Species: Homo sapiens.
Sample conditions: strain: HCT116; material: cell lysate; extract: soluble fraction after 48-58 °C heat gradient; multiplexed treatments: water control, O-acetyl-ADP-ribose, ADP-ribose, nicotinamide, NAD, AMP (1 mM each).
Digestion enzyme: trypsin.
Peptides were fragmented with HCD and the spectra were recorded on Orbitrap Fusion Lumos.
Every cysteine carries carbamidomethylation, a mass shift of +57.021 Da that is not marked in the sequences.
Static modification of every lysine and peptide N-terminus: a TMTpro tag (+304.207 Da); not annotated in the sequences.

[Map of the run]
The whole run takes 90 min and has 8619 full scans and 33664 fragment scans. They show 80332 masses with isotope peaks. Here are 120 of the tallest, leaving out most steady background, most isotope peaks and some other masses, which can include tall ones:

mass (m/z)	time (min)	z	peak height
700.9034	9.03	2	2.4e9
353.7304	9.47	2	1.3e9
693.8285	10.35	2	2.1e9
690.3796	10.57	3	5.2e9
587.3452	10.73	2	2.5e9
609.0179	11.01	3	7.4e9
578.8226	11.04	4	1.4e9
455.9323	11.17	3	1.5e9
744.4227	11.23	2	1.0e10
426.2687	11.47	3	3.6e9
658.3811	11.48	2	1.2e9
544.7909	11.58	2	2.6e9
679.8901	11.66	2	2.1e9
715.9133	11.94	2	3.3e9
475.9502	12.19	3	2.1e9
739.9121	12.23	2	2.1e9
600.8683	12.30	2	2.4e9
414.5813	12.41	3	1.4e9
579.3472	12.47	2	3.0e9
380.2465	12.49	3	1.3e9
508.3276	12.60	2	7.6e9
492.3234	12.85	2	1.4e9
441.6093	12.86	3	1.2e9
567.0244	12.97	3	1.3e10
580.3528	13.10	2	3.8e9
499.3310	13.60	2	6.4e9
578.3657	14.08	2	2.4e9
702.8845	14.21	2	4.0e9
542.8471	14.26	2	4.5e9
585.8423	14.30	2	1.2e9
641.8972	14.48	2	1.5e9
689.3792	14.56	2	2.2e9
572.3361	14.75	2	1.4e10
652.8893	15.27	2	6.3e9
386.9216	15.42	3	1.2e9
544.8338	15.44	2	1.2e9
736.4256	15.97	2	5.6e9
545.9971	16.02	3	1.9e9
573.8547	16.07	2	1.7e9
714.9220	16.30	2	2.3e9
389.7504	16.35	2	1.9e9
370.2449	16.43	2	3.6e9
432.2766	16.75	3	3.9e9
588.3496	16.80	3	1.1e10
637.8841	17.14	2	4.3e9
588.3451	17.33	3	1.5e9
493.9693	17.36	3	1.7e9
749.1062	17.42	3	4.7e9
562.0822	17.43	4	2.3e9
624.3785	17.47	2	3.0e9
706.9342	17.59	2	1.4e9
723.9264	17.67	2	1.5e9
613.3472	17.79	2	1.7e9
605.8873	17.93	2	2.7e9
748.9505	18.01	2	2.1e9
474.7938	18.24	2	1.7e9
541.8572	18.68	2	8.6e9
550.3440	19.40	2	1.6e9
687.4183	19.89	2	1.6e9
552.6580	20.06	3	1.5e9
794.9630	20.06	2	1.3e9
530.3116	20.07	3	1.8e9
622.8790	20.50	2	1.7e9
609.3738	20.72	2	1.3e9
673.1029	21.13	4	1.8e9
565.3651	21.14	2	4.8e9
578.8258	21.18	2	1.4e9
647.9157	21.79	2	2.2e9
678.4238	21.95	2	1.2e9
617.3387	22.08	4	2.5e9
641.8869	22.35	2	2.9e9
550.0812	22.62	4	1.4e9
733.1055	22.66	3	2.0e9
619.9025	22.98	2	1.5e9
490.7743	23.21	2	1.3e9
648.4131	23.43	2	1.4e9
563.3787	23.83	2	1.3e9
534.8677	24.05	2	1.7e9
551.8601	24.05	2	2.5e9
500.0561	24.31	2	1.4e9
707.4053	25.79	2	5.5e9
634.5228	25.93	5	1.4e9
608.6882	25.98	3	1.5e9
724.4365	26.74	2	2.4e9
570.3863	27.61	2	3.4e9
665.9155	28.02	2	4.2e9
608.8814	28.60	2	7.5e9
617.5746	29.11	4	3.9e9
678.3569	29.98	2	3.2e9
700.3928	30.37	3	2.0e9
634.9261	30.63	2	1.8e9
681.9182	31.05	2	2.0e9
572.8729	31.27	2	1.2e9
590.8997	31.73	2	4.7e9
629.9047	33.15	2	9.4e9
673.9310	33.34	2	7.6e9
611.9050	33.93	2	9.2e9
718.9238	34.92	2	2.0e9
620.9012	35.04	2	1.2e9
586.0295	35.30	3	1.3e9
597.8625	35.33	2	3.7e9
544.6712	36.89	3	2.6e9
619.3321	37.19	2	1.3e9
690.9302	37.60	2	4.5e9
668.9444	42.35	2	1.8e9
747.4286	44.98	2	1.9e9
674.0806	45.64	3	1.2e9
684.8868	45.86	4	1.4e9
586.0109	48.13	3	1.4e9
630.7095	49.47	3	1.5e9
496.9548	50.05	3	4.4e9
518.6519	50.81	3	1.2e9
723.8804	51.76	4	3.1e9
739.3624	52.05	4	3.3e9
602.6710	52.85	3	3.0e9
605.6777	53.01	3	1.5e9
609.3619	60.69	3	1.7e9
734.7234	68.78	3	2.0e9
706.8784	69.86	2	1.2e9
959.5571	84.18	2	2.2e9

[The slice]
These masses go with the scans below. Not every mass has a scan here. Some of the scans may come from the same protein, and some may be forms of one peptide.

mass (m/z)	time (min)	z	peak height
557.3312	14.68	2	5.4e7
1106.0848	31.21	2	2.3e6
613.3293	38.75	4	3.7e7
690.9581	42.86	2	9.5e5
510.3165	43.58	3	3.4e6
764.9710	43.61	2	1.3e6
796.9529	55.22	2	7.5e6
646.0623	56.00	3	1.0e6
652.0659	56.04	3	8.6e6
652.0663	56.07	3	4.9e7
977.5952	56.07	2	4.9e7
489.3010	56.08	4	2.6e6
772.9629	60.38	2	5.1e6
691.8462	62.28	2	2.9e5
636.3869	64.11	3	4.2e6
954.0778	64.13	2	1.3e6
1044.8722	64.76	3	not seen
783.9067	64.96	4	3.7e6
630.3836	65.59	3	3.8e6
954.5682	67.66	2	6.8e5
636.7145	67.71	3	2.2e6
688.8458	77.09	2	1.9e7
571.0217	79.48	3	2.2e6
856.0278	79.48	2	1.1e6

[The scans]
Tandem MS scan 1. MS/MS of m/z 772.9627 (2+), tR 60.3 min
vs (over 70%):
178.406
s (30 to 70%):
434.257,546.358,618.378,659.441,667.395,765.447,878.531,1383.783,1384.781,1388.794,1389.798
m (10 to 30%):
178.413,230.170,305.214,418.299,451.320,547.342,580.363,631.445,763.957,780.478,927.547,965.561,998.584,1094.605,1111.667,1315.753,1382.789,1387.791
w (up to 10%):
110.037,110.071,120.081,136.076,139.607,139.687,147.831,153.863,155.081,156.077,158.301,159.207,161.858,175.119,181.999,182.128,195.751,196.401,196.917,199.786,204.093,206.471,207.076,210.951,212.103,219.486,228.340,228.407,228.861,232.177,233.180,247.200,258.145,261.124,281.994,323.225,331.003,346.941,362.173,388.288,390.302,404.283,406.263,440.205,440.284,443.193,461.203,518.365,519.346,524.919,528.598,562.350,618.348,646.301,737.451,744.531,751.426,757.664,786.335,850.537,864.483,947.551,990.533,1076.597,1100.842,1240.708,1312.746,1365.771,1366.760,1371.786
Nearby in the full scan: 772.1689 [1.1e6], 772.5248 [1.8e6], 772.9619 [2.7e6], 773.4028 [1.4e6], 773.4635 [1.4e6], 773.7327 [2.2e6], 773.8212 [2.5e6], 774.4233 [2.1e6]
Fragment ions: y1+ = 451.320, y2+ = 580.363, y3+ = 667.395, y4+ = 780.478, y5+ = 927.547, y6+ = 998.584, y7+ = 1111.667, b1+ = 434.257, b2+ = 547.342, b3+ = 618.378, b4+ = 765.447, b5+ = 878.531, b6+ = 965.561, b7+ = 1094.605, y2-H2O+ = 562.350, b6-H2O+ = 947.551, b7-H2O+ = 1076.597, a1+ = 406.263, a2+ = 519.346, a4+ = 737.451, a5+ = 850.537, parent-H2O++ = 763.957, F immonium = 120.081, whole tag = 305.214
Matches:
1. EIAFLSEK | 0.99
Protein: Inhibitor of nuclear factor kappa-B kinase-interacting protein (IKBIP, Q70UQ0)

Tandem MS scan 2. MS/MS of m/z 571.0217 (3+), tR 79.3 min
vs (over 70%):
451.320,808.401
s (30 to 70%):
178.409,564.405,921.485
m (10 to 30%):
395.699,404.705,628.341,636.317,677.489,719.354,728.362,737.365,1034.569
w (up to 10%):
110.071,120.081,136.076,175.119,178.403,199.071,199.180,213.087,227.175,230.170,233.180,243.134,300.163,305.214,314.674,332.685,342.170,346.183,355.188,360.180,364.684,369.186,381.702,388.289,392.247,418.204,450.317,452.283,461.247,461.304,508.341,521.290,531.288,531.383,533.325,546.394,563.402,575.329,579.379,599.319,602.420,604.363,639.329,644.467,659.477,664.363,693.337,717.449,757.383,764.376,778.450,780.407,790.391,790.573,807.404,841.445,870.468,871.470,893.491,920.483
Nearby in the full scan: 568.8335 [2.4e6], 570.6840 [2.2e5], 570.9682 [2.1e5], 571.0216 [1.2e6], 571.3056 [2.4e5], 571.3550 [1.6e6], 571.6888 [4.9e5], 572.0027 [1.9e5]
Fragment ions: y1+ = 451.320, y2+ = 564.405, y3+ = 677.489, y4+ = 790.573, b1+ = 392.247, b2+ = 521.290, b3+ = 636.317, b4+ = 737.365, b5+ = 808.401, b6+ = 921.485, b7+ = 1034.569, y2-H2O+ = 546.394, y3-H2O+ = 659.477, b4-H2O+ = 719.354, b5-H2O+ = 790.391, a5+ = 780.407, a6+ = 893.491, internal LL-CO = 199.180, internal LL = 227.175, whole tag = 305.214
Matches:
1. SEDTALLLLK | 0.99
Protein: SEC23-interacting protein (SEC23IP, Q9Y6Y8)

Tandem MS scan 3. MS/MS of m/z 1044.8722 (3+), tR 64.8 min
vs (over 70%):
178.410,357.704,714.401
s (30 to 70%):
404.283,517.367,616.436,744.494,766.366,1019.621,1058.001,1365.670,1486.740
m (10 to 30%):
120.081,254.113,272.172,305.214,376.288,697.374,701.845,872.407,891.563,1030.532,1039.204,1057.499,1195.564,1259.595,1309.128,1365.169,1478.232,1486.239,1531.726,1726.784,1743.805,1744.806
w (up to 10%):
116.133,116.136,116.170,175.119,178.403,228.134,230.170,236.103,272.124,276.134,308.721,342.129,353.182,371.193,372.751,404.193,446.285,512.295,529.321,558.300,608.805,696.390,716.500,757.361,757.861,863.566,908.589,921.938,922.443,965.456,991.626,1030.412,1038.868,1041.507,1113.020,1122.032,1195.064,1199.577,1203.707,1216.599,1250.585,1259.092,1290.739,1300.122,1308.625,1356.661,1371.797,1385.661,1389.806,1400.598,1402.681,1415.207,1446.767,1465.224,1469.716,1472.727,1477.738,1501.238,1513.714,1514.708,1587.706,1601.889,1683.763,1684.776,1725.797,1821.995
Fragment ions: y1+ = 175.119, y2+ = 272.172, y4+ = 529.321, y6+ = 714.401, y6++ = 357.704, y11+ = 1216.599, y11++ = 608.805, y12+ = 1402.681, y12++ = 701.845, y13+ = 1531.726, y13++ = 766.366, y15+ = 1743.805, y15++ = 872.407, y16++ = 921.938, y17++ = 965.456, y19++ = 1057.499, y21++ = 1195.064, y22++ = 1259.092, y23++ = 1308.625, y24++ = 1365.169, b1+ = 404.283, b2+ = 517.367, b3+ = 616.436, b4+ = 744.494, b5+ = 891.563, b6+ = 1019.621, b8+ = 1203.707, b9+ = 1290.739, b10+ = 1389.806, b12+ = 1601.889, y4-NH3+ = 512.295, y6-H2O+ = 696.390, y6-NH3+ = 697.374, y9-NH3+ = 1041.507, y11-NH3+ = 1199.577, y12-NH3+ = 1385.661, y13-H2O+ = 1513.714, y13-NH3+ = 1514.708, y13-H2O++ = 757.361, y15-H2O+ = 1725.797, y15-NH3+ = 1726.784, y20-NH3++ = 1113.020, y22-NH3++ = 1250.585, y23-NH3++ = 1300.122, y24-NH3++ = 1356.661, b10-H2O+ = 1371.797, a1+ = 376.288, a4+ = 716.500, a5+ = 863.566, a6+ = 991.626, parent-H2O+++ = 1038.868, parent-NH3+++ = 1039.204, internal VQ = 228.134, internal PSS-H2O = 254.113, internal PSS = 272.124, internal QF = 276.134, internal PDE = 342.129, internal PSSV = 371.193, internal QFQ = 404.193, F immonium = 120.081, whole tag = 305.214, y13-H2O++ 13C = 757.861, y16++ 13C = 922.443, y19++ 13C = 1058.001, y21++ 13C = 1195.564, y22++ 13C = 1259.595, y23++ 13C = 1309.128, y15+ 13C = 1744.806
Matches:
1. VIVQFQPSSVPDEWGTTQDGQTRPR | 0.99
Protein: SEC23-interacting protein (SEC23IP, Q9Y6Y8)

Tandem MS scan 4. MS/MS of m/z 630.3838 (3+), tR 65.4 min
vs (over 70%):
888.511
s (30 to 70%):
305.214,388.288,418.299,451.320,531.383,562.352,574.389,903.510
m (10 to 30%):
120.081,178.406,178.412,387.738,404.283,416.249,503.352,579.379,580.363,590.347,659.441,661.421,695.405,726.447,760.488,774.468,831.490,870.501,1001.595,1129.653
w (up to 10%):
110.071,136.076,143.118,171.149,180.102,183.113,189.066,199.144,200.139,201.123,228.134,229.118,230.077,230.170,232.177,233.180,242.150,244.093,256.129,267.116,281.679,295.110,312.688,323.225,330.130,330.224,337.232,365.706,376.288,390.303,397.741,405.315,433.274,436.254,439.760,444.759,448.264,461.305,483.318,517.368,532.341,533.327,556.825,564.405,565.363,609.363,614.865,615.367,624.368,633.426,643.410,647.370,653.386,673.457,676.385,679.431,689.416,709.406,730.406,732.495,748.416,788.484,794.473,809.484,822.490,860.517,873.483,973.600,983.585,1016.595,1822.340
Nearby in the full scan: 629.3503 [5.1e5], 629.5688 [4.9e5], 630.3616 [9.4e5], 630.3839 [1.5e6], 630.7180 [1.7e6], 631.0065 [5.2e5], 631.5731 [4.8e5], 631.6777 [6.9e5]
Fragment ions: nothing assigned
Matches: no confident match

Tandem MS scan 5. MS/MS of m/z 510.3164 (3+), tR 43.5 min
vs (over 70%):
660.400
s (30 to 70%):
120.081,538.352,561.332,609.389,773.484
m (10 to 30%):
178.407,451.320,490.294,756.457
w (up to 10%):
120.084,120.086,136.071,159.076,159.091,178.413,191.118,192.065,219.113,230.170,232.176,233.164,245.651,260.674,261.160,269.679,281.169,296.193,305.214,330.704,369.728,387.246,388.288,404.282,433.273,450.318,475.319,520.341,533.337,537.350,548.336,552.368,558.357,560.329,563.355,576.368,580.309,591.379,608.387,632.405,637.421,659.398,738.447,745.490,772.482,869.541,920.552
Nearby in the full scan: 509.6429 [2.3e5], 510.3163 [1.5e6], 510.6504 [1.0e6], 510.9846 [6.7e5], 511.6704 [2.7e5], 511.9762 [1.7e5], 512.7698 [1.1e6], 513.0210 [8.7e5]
Fragment ions: y1+ = 451.320, y2+ = 538.352, y2++ = 269.679, y3+ = 609.389, y4+ = 756.457, y5+ = 869.541, b1+ = 433.273, b2+ = 490.294, b3+ = 561.332, b4+ = 660.400, b5+ = 773.484, b6+ = 920.552, y2-H2O+ = 520.341, y2-H2O++ = 260.674, y3-H2O+ = 591.379, y3-H2O++ = 296.193, y4-H2O+ = 738.447, y4-H2O++ = 369.728, a3+ = 533.337, a4+ = 632.405, a5+ = 745.490, internal AS = 159.076, internal FA-CO = 191.118, internal FA = 219.113, internal LF-CO = 233.164, internal LF = 261.160, F immonium = 120.081, whole tag = 305.214
Matches:
1. QGAVLFASK | 0.99
Protein: WD repeat-containing protein 11 (WDR11, Q9BZH6)

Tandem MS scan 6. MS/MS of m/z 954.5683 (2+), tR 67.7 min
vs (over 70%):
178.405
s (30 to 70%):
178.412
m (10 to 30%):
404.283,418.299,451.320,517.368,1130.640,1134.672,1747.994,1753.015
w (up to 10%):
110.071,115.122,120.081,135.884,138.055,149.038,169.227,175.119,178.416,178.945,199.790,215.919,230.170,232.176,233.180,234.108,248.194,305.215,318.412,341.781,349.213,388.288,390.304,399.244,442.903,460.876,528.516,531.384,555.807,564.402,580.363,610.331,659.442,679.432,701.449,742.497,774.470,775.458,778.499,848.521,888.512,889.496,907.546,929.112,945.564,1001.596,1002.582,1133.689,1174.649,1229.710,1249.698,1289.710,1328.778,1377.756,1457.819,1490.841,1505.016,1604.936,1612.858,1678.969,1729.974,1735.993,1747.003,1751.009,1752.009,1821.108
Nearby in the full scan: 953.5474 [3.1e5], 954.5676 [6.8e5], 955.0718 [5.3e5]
Fragment ions: y1+ = 451.320, y2+ = 580.363, y3+ = 679.432, y4+ = 778.499, y5+ = 907.546, y8+ = 1134.672, y9+ = 1249.698, y10+ = 1377.756, y11+ = 1490.841, b1+ = 418.299, b2+ = 531.384, b3+ = 659.442, b4+ = 774.470, b6+ = 888.512, b7+ = 1001.596, b8+ = 1130.640, b9+ = 1229.710, b10+ = 1328.778, b11+ = 1457.819, a1+ = 390.304, parent-H2O++ = 945.564, whole tag = 305.215
Matches:
1. ILQDGGLQ[Deamidated]VVEK | 0.99
Protein: D-3-phosphoglycerate dehydrogenase (PHGDH, O43175)

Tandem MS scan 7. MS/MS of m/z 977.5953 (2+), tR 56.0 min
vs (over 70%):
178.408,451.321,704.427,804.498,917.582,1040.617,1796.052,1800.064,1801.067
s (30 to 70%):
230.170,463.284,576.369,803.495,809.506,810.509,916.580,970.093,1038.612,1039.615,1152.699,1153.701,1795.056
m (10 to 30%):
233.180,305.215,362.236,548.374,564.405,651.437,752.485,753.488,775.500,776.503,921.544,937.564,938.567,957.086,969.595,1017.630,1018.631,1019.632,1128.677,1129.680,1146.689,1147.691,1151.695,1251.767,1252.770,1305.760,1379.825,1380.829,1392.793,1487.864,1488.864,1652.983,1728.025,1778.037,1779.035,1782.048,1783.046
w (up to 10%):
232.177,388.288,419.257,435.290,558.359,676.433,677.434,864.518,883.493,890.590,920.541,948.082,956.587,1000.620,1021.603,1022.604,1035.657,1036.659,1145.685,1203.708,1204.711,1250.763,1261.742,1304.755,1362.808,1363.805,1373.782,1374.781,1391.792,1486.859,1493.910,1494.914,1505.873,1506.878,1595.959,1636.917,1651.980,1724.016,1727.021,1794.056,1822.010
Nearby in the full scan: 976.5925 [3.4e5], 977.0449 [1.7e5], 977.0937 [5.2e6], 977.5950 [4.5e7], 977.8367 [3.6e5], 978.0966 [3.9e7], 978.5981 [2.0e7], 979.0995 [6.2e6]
Fragment ions: y1+ = 451.321, y2+ = 564.405, y3+ = 651.437, y4+ = 752.485, y5+ = 809.506, y6+ = 937.564, y7+ = 1038.612, y8+ = 1151.695, y9+ = 1250.763, b1+ = 362.236, b2+ = 463.284, b3+ = 576.369, b4+ = 704.427, b5+ = 803.495, b6+ = 916.580, b7+ = 1017.630, b8+ = 1145.685, y6-NH3+ = 920.541, b3-H2O+ = 558.359, a2+ = 435.290, a3+ = 548.374, a4+ = 676.433, a5+ = 775.500, whole tag = 305.215
Matches:
1. GTIQVITQGTSLK | 0.99
Protein: D-3-phosphoglycerate dehydrogenase (PHGDH, O43175)

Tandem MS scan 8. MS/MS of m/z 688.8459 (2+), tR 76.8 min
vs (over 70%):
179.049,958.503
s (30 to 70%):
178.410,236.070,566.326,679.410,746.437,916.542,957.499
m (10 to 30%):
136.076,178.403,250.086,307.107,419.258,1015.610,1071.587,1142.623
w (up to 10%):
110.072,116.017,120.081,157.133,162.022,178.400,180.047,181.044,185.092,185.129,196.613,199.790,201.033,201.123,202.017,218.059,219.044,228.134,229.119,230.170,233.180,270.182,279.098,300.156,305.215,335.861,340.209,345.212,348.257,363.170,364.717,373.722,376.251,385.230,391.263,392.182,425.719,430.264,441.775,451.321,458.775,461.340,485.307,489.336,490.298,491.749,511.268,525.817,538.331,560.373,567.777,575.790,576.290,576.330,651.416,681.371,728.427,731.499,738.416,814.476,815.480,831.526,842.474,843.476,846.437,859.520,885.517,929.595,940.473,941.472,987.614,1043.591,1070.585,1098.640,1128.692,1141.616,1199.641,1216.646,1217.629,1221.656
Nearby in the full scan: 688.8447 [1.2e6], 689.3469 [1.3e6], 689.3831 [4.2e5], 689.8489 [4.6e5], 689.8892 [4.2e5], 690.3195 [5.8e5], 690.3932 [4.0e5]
Fragment ions: y1+ = 179.049, y2+ = 236.070, y3+ = 307.107, b1+ = 419.258, b2+ = 566.326, b3+ = 679.410, b4+ = 842.474, b5+ = 957.499, b6+ = 1070.585, b7+ = 1141.616, y2-H2O+ = 218.059, b5-NH3+ = 940.473, a1+ = 391.263, a2+ = 538.331, a3+ = 651.416, a4+ = 814.476, internal DIA = 300.156, internal LYD = 392.182, F immonium = 120.081, Y immonium = 136.076, whole tag = 305.215
Matches:
1. NFLYDIAGC | 0.99
Protein: GMP synthase [glutamine-hydrolyzing] (GMPS, P49915)

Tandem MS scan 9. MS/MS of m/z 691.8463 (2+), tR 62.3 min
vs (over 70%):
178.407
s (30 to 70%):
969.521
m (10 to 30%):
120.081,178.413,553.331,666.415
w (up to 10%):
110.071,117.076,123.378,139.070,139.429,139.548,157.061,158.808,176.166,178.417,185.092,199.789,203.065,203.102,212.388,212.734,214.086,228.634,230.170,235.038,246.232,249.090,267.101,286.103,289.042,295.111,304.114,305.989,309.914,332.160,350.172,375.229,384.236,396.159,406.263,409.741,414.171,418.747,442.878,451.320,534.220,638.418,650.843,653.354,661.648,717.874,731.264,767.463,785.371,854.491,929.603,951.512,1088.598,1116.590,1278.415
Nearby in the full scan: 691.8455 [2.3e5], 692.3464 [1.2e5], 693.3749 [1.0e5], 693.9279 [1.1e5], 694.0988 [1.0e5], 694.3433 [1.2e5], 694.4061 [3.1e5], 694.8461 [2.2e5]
Fragment ions: y2+ = 267.101, y3+ = 414.171, b1+ = 406.263, b2+ = 553.331, b3+ = 666.415, b4+ = 767.463, b5+ = 854.491, b6+ = 969.521, b7+ = 1116.590, y2-CH4SO+ = 203.102, y2-H2O+ = 249.090, y3-CH4SO+ = 350.172, y3-H2O+ = 396.159, b6-H2O+ = 951.512, a3+ = 638.418, a7+ = 1088.598, internal TSD-H2O = 286.103, internal TSD = 304.114, F immonium = 120.081
Matches:
1. TFITSDFM[Oxidation]T | 0.99
Protein: GMP synthase [glutamine-hydrolyzing] (GMPS, P49915)

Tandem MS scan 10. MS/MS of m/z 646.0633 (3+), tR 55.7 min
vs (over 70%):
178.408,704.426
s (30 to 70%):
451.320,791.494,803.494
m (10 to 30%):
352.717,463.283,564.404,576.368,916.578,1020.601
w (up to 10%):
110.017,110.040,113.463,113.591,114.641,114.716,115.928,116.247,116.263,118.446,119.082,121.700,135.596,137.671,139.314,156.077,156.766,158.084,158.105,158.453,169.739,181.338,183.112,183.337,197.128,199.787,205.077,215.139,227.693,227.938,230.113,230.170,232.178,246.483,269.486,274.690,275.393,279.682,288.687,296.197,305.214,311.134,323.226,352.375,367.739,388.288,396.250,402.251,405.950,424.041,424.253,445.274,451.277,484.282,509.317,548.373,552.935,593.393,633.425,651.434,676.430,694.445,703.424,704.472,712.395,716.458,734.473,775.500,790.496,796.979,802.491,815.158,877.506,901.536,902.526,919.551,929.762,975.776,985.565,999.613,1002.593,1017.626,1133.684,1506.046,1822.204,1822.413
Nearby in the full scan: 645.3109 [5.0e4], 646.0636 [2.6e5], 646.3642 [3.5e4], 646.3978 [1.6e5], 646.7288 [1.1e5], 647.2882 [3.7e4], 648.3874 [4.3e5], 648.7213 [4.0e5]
Against scan 7, this peptide measures about 18.01 Da lighter. Shared peaks include scan 7's b3+, b4+, b5+, b6+, b7+, y1+, y2+ and y3+. Shifted by that mass: scan 7's y4+ to 734.473, y5+ to 791.494, y6+ to 919.551, y7+ to 1020.601, y8+ to 1133.684.
Fragment ions: y1+ = 451.320, y2+ = 564.404, y3+ = 651.434, y4+ = 734.473, y4++ = 367.739, y5+ = 791.494, y5++ = 396.250, y6+ = 919.551, y7+ = 1020.601, y8+ = 1133.684, b2+ = 463.283, b3+ = 576.368, b4+ = 704.426, b5+ = 803.494, b6+ = 916.578, b7+ = 1017.626, y3-H2O+ = 633.425, y4-H2O+ = 716.458, y6-H2O+ = 901.536, y6-NH3+ = 902.526, y6-H2O++ = 451.277, y7-H2O+ = 1002.593, b2-H2O+ = 445.274, b7-H2O+ = 999.613, a3+ = 548.373, a4+ = 676.430, a5+ = 775.500, internal TI-H2O = 197.128, internal TI = 215.139, internal TQ = 230.113, whole tag = 305.214
Matches:
1. GTIQVITQGT[Dehydrated]SLK | 0.70
2. GTIQVITQGTS[Dehydrated]LK | 0.20
Protein: D-3-phosphoglycerate dehydrogenase (PHGDH, O43175)

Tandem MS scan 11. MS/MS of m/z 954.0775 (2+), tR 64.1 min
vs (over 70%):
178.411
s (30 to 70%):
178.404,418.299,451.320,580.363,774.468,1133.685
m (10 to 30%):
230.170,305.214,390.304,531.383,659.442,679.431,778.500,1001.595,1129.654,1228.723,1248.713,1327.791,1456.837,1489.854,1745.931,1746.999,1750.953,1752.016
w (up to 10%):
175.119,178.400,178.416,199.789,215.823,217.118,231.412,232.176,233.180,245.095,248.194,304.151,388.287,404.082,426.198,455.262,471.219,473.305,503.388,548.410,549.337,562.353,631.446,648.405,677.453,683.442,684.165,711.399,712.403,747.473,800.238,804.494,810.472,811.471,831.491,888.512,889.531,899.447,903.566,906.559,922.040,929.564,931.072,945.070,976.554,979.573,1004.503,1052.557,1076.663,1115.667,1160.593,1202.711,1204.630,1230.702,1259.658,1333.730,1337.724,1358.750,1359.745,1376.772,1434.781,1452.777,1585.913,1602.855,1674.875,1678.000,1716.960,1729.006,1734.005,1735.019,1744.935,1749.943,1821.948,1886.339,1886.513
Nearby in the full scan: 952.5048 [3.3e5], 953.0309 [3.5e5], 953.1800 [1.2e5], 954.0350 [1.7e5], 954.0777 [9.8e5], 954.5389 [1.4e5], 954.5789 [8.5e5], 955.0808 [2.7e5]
Compared with scan 6, the neutral mass is about 0.98 Da lighter. Shared peaks include scan 6's b3+, b4+, b6+, b7+, y1+, y2+, y3+ and y4+. Shifted by that mass: scan 6's b8+ to 1129.654, b9+ to 1228.723, b10+ to 1327.791, b11+ to 1456.837, y5+ to 906.559.
Fragment ions: y1+ = 451.320, y2+ = 580.363, y3+ = 679.431, y4+ = 778.500, y5+ = 906.559, y7+ = 1076.663, y8+ = 1133.685, y9+ = 1248.713, y10+ = 1376.772, y11+ = 1489.854, b1+ = 418.299, b2+ = 531.383, b3+ = 659.442, b4+ = 774.468, b5+ = 831.491, b6+ = 888.512, b7+ = 1001.595, b8+ = 1129.654, b9+ = 1228.723, b10+ = 1327.791, b11+ = 1456.837, y2-H2O+ = 562.353, y5-NH3+ = 889.531, y8-H2O+ = 1115.667, y9-H2O+ = 1230.702, y10-H2O+ = 1358.750, y10-NH3+ = 1359.745, a1+ = 390.304, a2+ = 503.388, a3+ = 631.446, parent-H2O++ = 945.070, whole tag = 305.214
Matches:
1. ILQDGGLQVVEK | 0.99
Protein: D-3-phosphoglycerate dehydrogenase (PHGDH, O43175)

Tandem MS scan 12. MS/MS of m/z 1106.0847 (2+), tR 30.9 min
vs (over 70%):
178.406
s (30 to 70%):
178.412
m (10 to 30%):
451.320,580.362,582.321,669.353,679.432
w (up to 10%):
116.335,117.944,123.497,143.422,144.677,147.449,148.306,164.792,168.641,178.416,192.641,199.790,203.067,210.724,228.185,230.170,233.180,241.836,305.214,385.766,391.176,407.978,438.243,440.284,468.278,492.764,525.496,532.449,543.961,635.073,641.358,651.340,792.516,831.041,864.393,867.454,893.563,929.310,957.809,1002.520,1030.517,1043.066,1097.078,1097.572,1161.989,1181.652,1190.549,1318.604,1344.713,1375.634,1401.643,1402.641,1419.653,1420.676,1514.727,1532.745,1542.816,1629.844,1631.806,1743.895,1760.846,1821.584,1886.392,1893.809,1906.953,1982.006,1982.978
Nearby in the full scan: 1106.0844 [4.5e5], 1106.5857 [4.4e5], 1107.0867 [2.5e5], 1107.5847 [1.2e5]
Fragment ions: y1+ = 451.320, y2+ = 580.362, y3+ = 679.432, y4+ = 792.516, y5+ = 893.563, y7+ = 1181.652, y8+ = 1344.713, y10+ = 1542.816, y11+ = 1629.844, y12+ = 1743.895, b1+ = 468.278, b2+ = 582.321, b3+ = 669.353, b5+ = 867.454, b6+ = 1030.517, b7+ = 1190.549, b8+ = 1318.604, b9+ = 1419.653, b10+ = 1532.745, b11+ = 1631.806, b12+ = 1760.846, b3-H2O+ = 651.340, b9-H2O+ = 1401.643, b10-H2O+ = 1514.727, a1+ = 440.284, a3+ = 641.358, a6+ = 1002.520, parent-H2O++ = 1097.078, parent-NH3++ = 1097.572, whole tag = 305.214, b9-H2O+ 13C = 1402.641
Matches:
1. YNSPTYCQTIVEK | 0.99
Protein: SEC23-interacting protein (SEC23IP, Q9Y6Y8)

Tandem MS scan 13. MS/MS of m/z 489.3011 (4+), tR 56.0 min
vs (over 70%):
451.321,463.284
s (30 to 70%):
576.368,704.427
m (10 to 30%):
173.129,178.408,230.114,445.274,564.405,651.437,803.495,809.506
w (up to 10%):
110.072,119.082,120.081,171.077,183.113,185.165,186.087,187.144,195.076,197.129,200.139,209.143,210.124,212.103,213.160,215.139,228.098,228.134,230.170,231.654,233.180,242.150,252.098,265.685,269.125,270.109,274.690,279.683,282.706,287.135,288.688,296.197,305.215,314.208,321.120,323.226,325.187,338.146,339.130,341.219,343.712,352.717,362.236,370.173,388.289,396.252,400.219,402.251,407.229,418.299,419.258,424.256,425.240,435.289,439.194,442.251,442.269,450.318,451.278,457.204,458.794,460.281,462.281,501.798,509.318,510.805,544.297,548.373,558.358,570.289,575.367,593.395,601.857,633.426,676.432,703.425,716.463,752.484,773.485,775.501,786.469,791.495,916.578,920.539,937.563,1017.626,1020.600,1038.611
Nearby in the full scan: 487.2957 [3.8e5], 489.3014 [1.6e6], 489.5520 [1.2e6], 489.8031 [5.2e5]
Same neutral mass as scan 7, in a different charge state and at about the same time. Recurring here: scan 7's b7+, y1+, y2+, y3+, y4+, y5+, y6+ and y7+.
Fragment ions: y1+ = 451.321, y2+ = 564.405, y2++ = 282.706, y3+ = 651.437, y4+ = 752.484, y5+ = 809.506, y6+ = 937.563, y7+ = 1038.611, b1+ = 362.236, b2+ = 463.284, b3+ = 576.368, b4+ = 704.427, b5+ = 803.495, b6+ = 916.578, b7+ = 1017.626, y3-H2O+ = 633.426, y5-H2O+ = 791.495, y5-H2O++ = 396.252, y6-NH3+ = 920.539, y6-H2O++ = 460.281, y7-H2O+ = 1020.600, y7-H2O++ = 510.805, b2-H2O+ = 445.274, b3-H2O+ = 558.358, b5-NH3+ = 786.469, a2+ = 435.289, a3+ = 548.373, a4+ = 676.432, a5+ = 775.501, internal VI-CO = 185.165, internal QG = 186.087, internal TI-CO = 187.144, internal TI-H2O = 197.129, internal QV-CO = 200.139, internal TQ-H2O = 212.103, internal VI = 213.160, internal TI = 215.139, internal QV = 228.134, internal TQ = 230.114, internal IQ = 242.150, internal TQG-H2O = 269.125, internal TQG = 287.135, internal VIT-H2O = 296.197, internal VIT = 314.208, internal IQV = 341.219, internal ITQG = 400.219, internal TIQV = 442.269, whole tag = 305.215
Matches:
1. GTIQVITQGTSLK | 0.99
Protein: D-3-phosphoglycerate dehydrogenase (PHGDH, O43175)

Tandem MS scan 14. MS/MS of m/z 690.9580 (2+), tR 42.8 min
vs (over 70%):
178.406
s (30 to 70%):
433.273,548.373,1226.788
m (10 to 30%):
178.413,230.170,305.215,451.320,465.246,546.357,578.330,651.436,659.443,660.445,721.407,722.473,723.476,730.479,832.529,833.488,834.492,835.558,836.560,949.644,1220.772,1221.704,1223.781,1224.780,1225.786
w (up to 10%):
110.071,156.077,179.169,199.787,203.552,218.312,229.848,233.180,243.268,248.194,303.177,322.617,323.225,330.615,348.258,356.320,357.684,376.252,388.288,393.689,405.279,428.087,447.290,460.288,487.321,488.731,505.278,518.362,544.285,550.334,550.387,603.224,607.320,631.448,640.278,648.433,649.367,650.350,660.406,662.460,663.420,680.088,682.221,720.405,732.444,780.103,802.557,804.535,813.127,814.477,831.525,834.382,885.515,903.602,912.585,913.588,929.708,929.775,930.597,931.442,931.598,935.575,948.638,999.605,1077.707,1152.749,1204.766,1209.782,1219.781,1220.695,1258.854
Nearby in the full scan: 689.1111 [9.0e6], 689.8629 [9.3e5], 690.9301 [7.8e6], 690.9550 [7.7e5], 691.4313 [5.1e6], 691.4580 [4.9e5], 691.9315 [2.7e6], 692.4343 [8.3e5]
Fragment ions: y1+ = 451.320, y2+ = 550.387, y3+ = 651.436, y4+ = 722.473, y5+ = 835.558, y6+ = 948.638, b1+ = 433.273, b2+ = 546.357, b3+ = 659.443, b4+ = 730.479, b5+ = 831.525, b6+ = 930.597, b6-H2O+ = 912.585, a1+ = 405.279, a2+ = 518.362, a3+ = 631.448, whole tag = 305.215
Matches:
1. QILATVK | 0.80
2. QIIATVK | 0.15
Protein: Mitofusin-1 (MFN1, Q8IWA4) (or a close relative)

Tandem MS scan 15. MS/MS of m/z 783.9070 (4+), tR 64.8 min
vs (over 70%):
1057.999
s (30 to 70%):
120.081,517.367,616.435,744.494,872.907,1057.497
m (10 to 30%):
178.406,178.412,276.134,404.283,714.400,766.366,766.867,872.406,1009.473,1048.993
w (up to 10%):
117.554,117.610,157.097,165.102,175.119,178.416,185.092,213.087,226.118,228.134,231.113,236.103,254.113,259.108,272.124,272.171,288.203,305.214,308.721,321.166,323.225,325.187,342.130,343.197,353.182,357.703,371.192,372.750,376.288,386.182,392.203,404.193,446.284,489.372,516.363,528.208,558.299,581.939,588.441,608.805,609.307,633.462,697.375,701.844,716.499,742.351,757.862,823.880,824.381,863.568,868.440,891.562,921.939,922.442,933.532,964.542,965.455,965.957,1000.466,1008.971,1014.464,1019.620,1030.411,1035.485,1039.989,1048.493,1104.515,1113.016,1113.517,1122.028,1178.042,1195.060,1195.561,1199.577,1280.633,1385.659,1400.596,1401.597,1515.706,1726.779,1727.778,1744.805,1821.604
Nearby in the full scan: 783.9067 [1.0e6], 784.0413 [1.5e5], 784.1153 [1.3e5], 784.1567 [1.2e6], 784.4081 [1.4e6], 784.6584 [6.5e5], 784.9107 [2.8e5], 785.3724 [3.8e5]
The same neutral mass as scan 3, at another charge and at about the same time. Shared peaks include that scan's y11++, y12++, y13++, y15++, y16++, y17++, y19++ and y21++.
Fragment ions: y1+ = 175.119, y2+ = 272.171, y6+ = 714.400, y6++ = 357.703, y11++ = 608.805, y12++ = 701.844, y13++ = 766.366, y14++ = 823.880, y15++ = 872.406, y15+++ = 581.939, y16++ = 921.939, y17++ = 965.455, y18++ = 1008.971, y19++ = 1057.497, y21++ = 1195.060, b1+ = 404.283, b2+ = 517.367, b3+ = 616.435, b4+ = 744.494, b5+ = 891.562, b6+ = 1019.620, y6-NH3+ = 697.375, y11-NH3+ = 1199.577, y12-NH3+ = 1385.659, y15-NH3+ = 1726.779, y18-NH3++ = 1000.466, y19-H2O++ = 1048.493, y19-NH3++ = 1048.993, y20-NH3++ = 1113.016, a1+ = 376.288, a2+ = 489.372, a3+ = 588.441, a4+ = 716.499, a5+ = 863.568, internal PS-CO = 157.097, internal PS = 185.092, internal PD = 213.087, internal QP = 226.118, internal VQ = 228.134, internal PSS-H2O = 254.113, internal PSS = 272.124, internal QF = 276.134, internal PDE = 342.130, internal PSSV = 371.192, internal QFQ = 404.193, internal PDEW = 528.208, F immonium = 120.081, whole tag = 305.214, y11++ 13C = 609.307, y13++ 13C = 766.867, y14++ 13C = 824.381, y15++ 13C = 872.907, y20-NH3++ 13C = 1113.517, y21++ 13C = 1195.561, y15-NH3+ 13C = 1727.778
Matches:
1. VIVQFQPSSVPDEWGTTQDGQTRPR | 0.99
Protein: SEC23-interacting protein (SEC23IP, Q9Y6Y8)

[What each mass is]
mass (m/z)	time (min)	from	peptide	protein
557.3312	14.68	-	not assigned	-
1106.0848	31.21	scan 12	YNSPTYCQTIVEK	SEC23IP
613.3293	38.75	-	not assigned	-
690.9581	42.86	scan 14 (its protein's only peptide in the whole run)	QILATVK (I or L uncertain)	MFN1 (or a close relative) (rests on one peptide)
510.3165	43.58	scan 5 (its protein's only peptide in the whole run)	QGAVLFASK	WDR11 (rests on one peptide)
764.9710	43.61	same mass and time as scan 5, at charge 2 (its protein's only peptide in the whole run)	QGAVLFASK	WDR11 (rests on one peptide)
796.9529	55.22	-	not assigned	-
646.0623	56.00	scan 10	GTIQVITQGT[Dehydrated]SLK (site uncertain)	PHGDH
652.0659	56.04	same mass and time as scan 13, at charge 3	GTIQVITQGTSLK	PHGDH
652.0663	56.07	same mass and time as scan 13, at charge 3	GTIQVITQGTSLK	PHGDH
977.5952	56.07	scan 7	GTIQVITQGTSLK	PHGDH
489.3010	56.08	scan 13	GTIQVITQGTSLK	PHGDH
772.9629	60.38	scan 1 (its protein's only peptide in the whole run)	EIAFLSEK	IKBIP (rests on one peptide)
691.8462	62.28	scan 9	TFITSDFM[Oxidation]T	GMPS
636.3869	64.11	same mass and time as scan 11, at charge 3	ILQDGGLQVVEK	PHGDH
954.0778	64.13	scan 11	ILQDGGLQVVEK	PHGDH
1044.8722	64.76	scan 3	VIVQFQPSSVPDEWGTTQDGQTRPR	SEC23IP
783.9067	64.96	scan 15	VIVQFQPSSVPDEWGTTQDGQTRPR	SEC23IP
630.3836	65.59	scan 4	not assigned	-
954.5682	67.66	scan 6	ILQDGGLQ[Deamidated]VVEK	PHGDH
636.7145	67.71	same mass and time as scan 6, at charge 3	ILQDGGLQ[Deamidated]VVEK	PHGDH
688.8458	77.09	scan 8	NFLYDIAGC	GMPS
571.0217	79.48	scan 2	SEDTALLLLK	SEC23IP
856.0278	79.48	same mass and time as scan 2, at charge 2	SEDTALLLLK	SEC23IP

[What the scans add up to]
- Scans 2, 3, 12 and 15: 3 peptides of SEC23-interacting protein (SEC23IP, Q9Y6Y8). These scans cover residues 398-422, 542-554 and 976-985 of its 1000 residues.
- Scans 6, 7, 10, 11 and 13: 2 peptides of D-3-phosphoglycerate dehydrogenase (PHGDH, O43175). These scans cover residues 22-33 and 352-364 of its 533 residues.
- Scans 8 and 9: 2 peptides of GMP synthase [glutamine-hydrolyzing] (GMPS, P49915). These scans cover residues 205-213 and 639-647 of its 693 residues.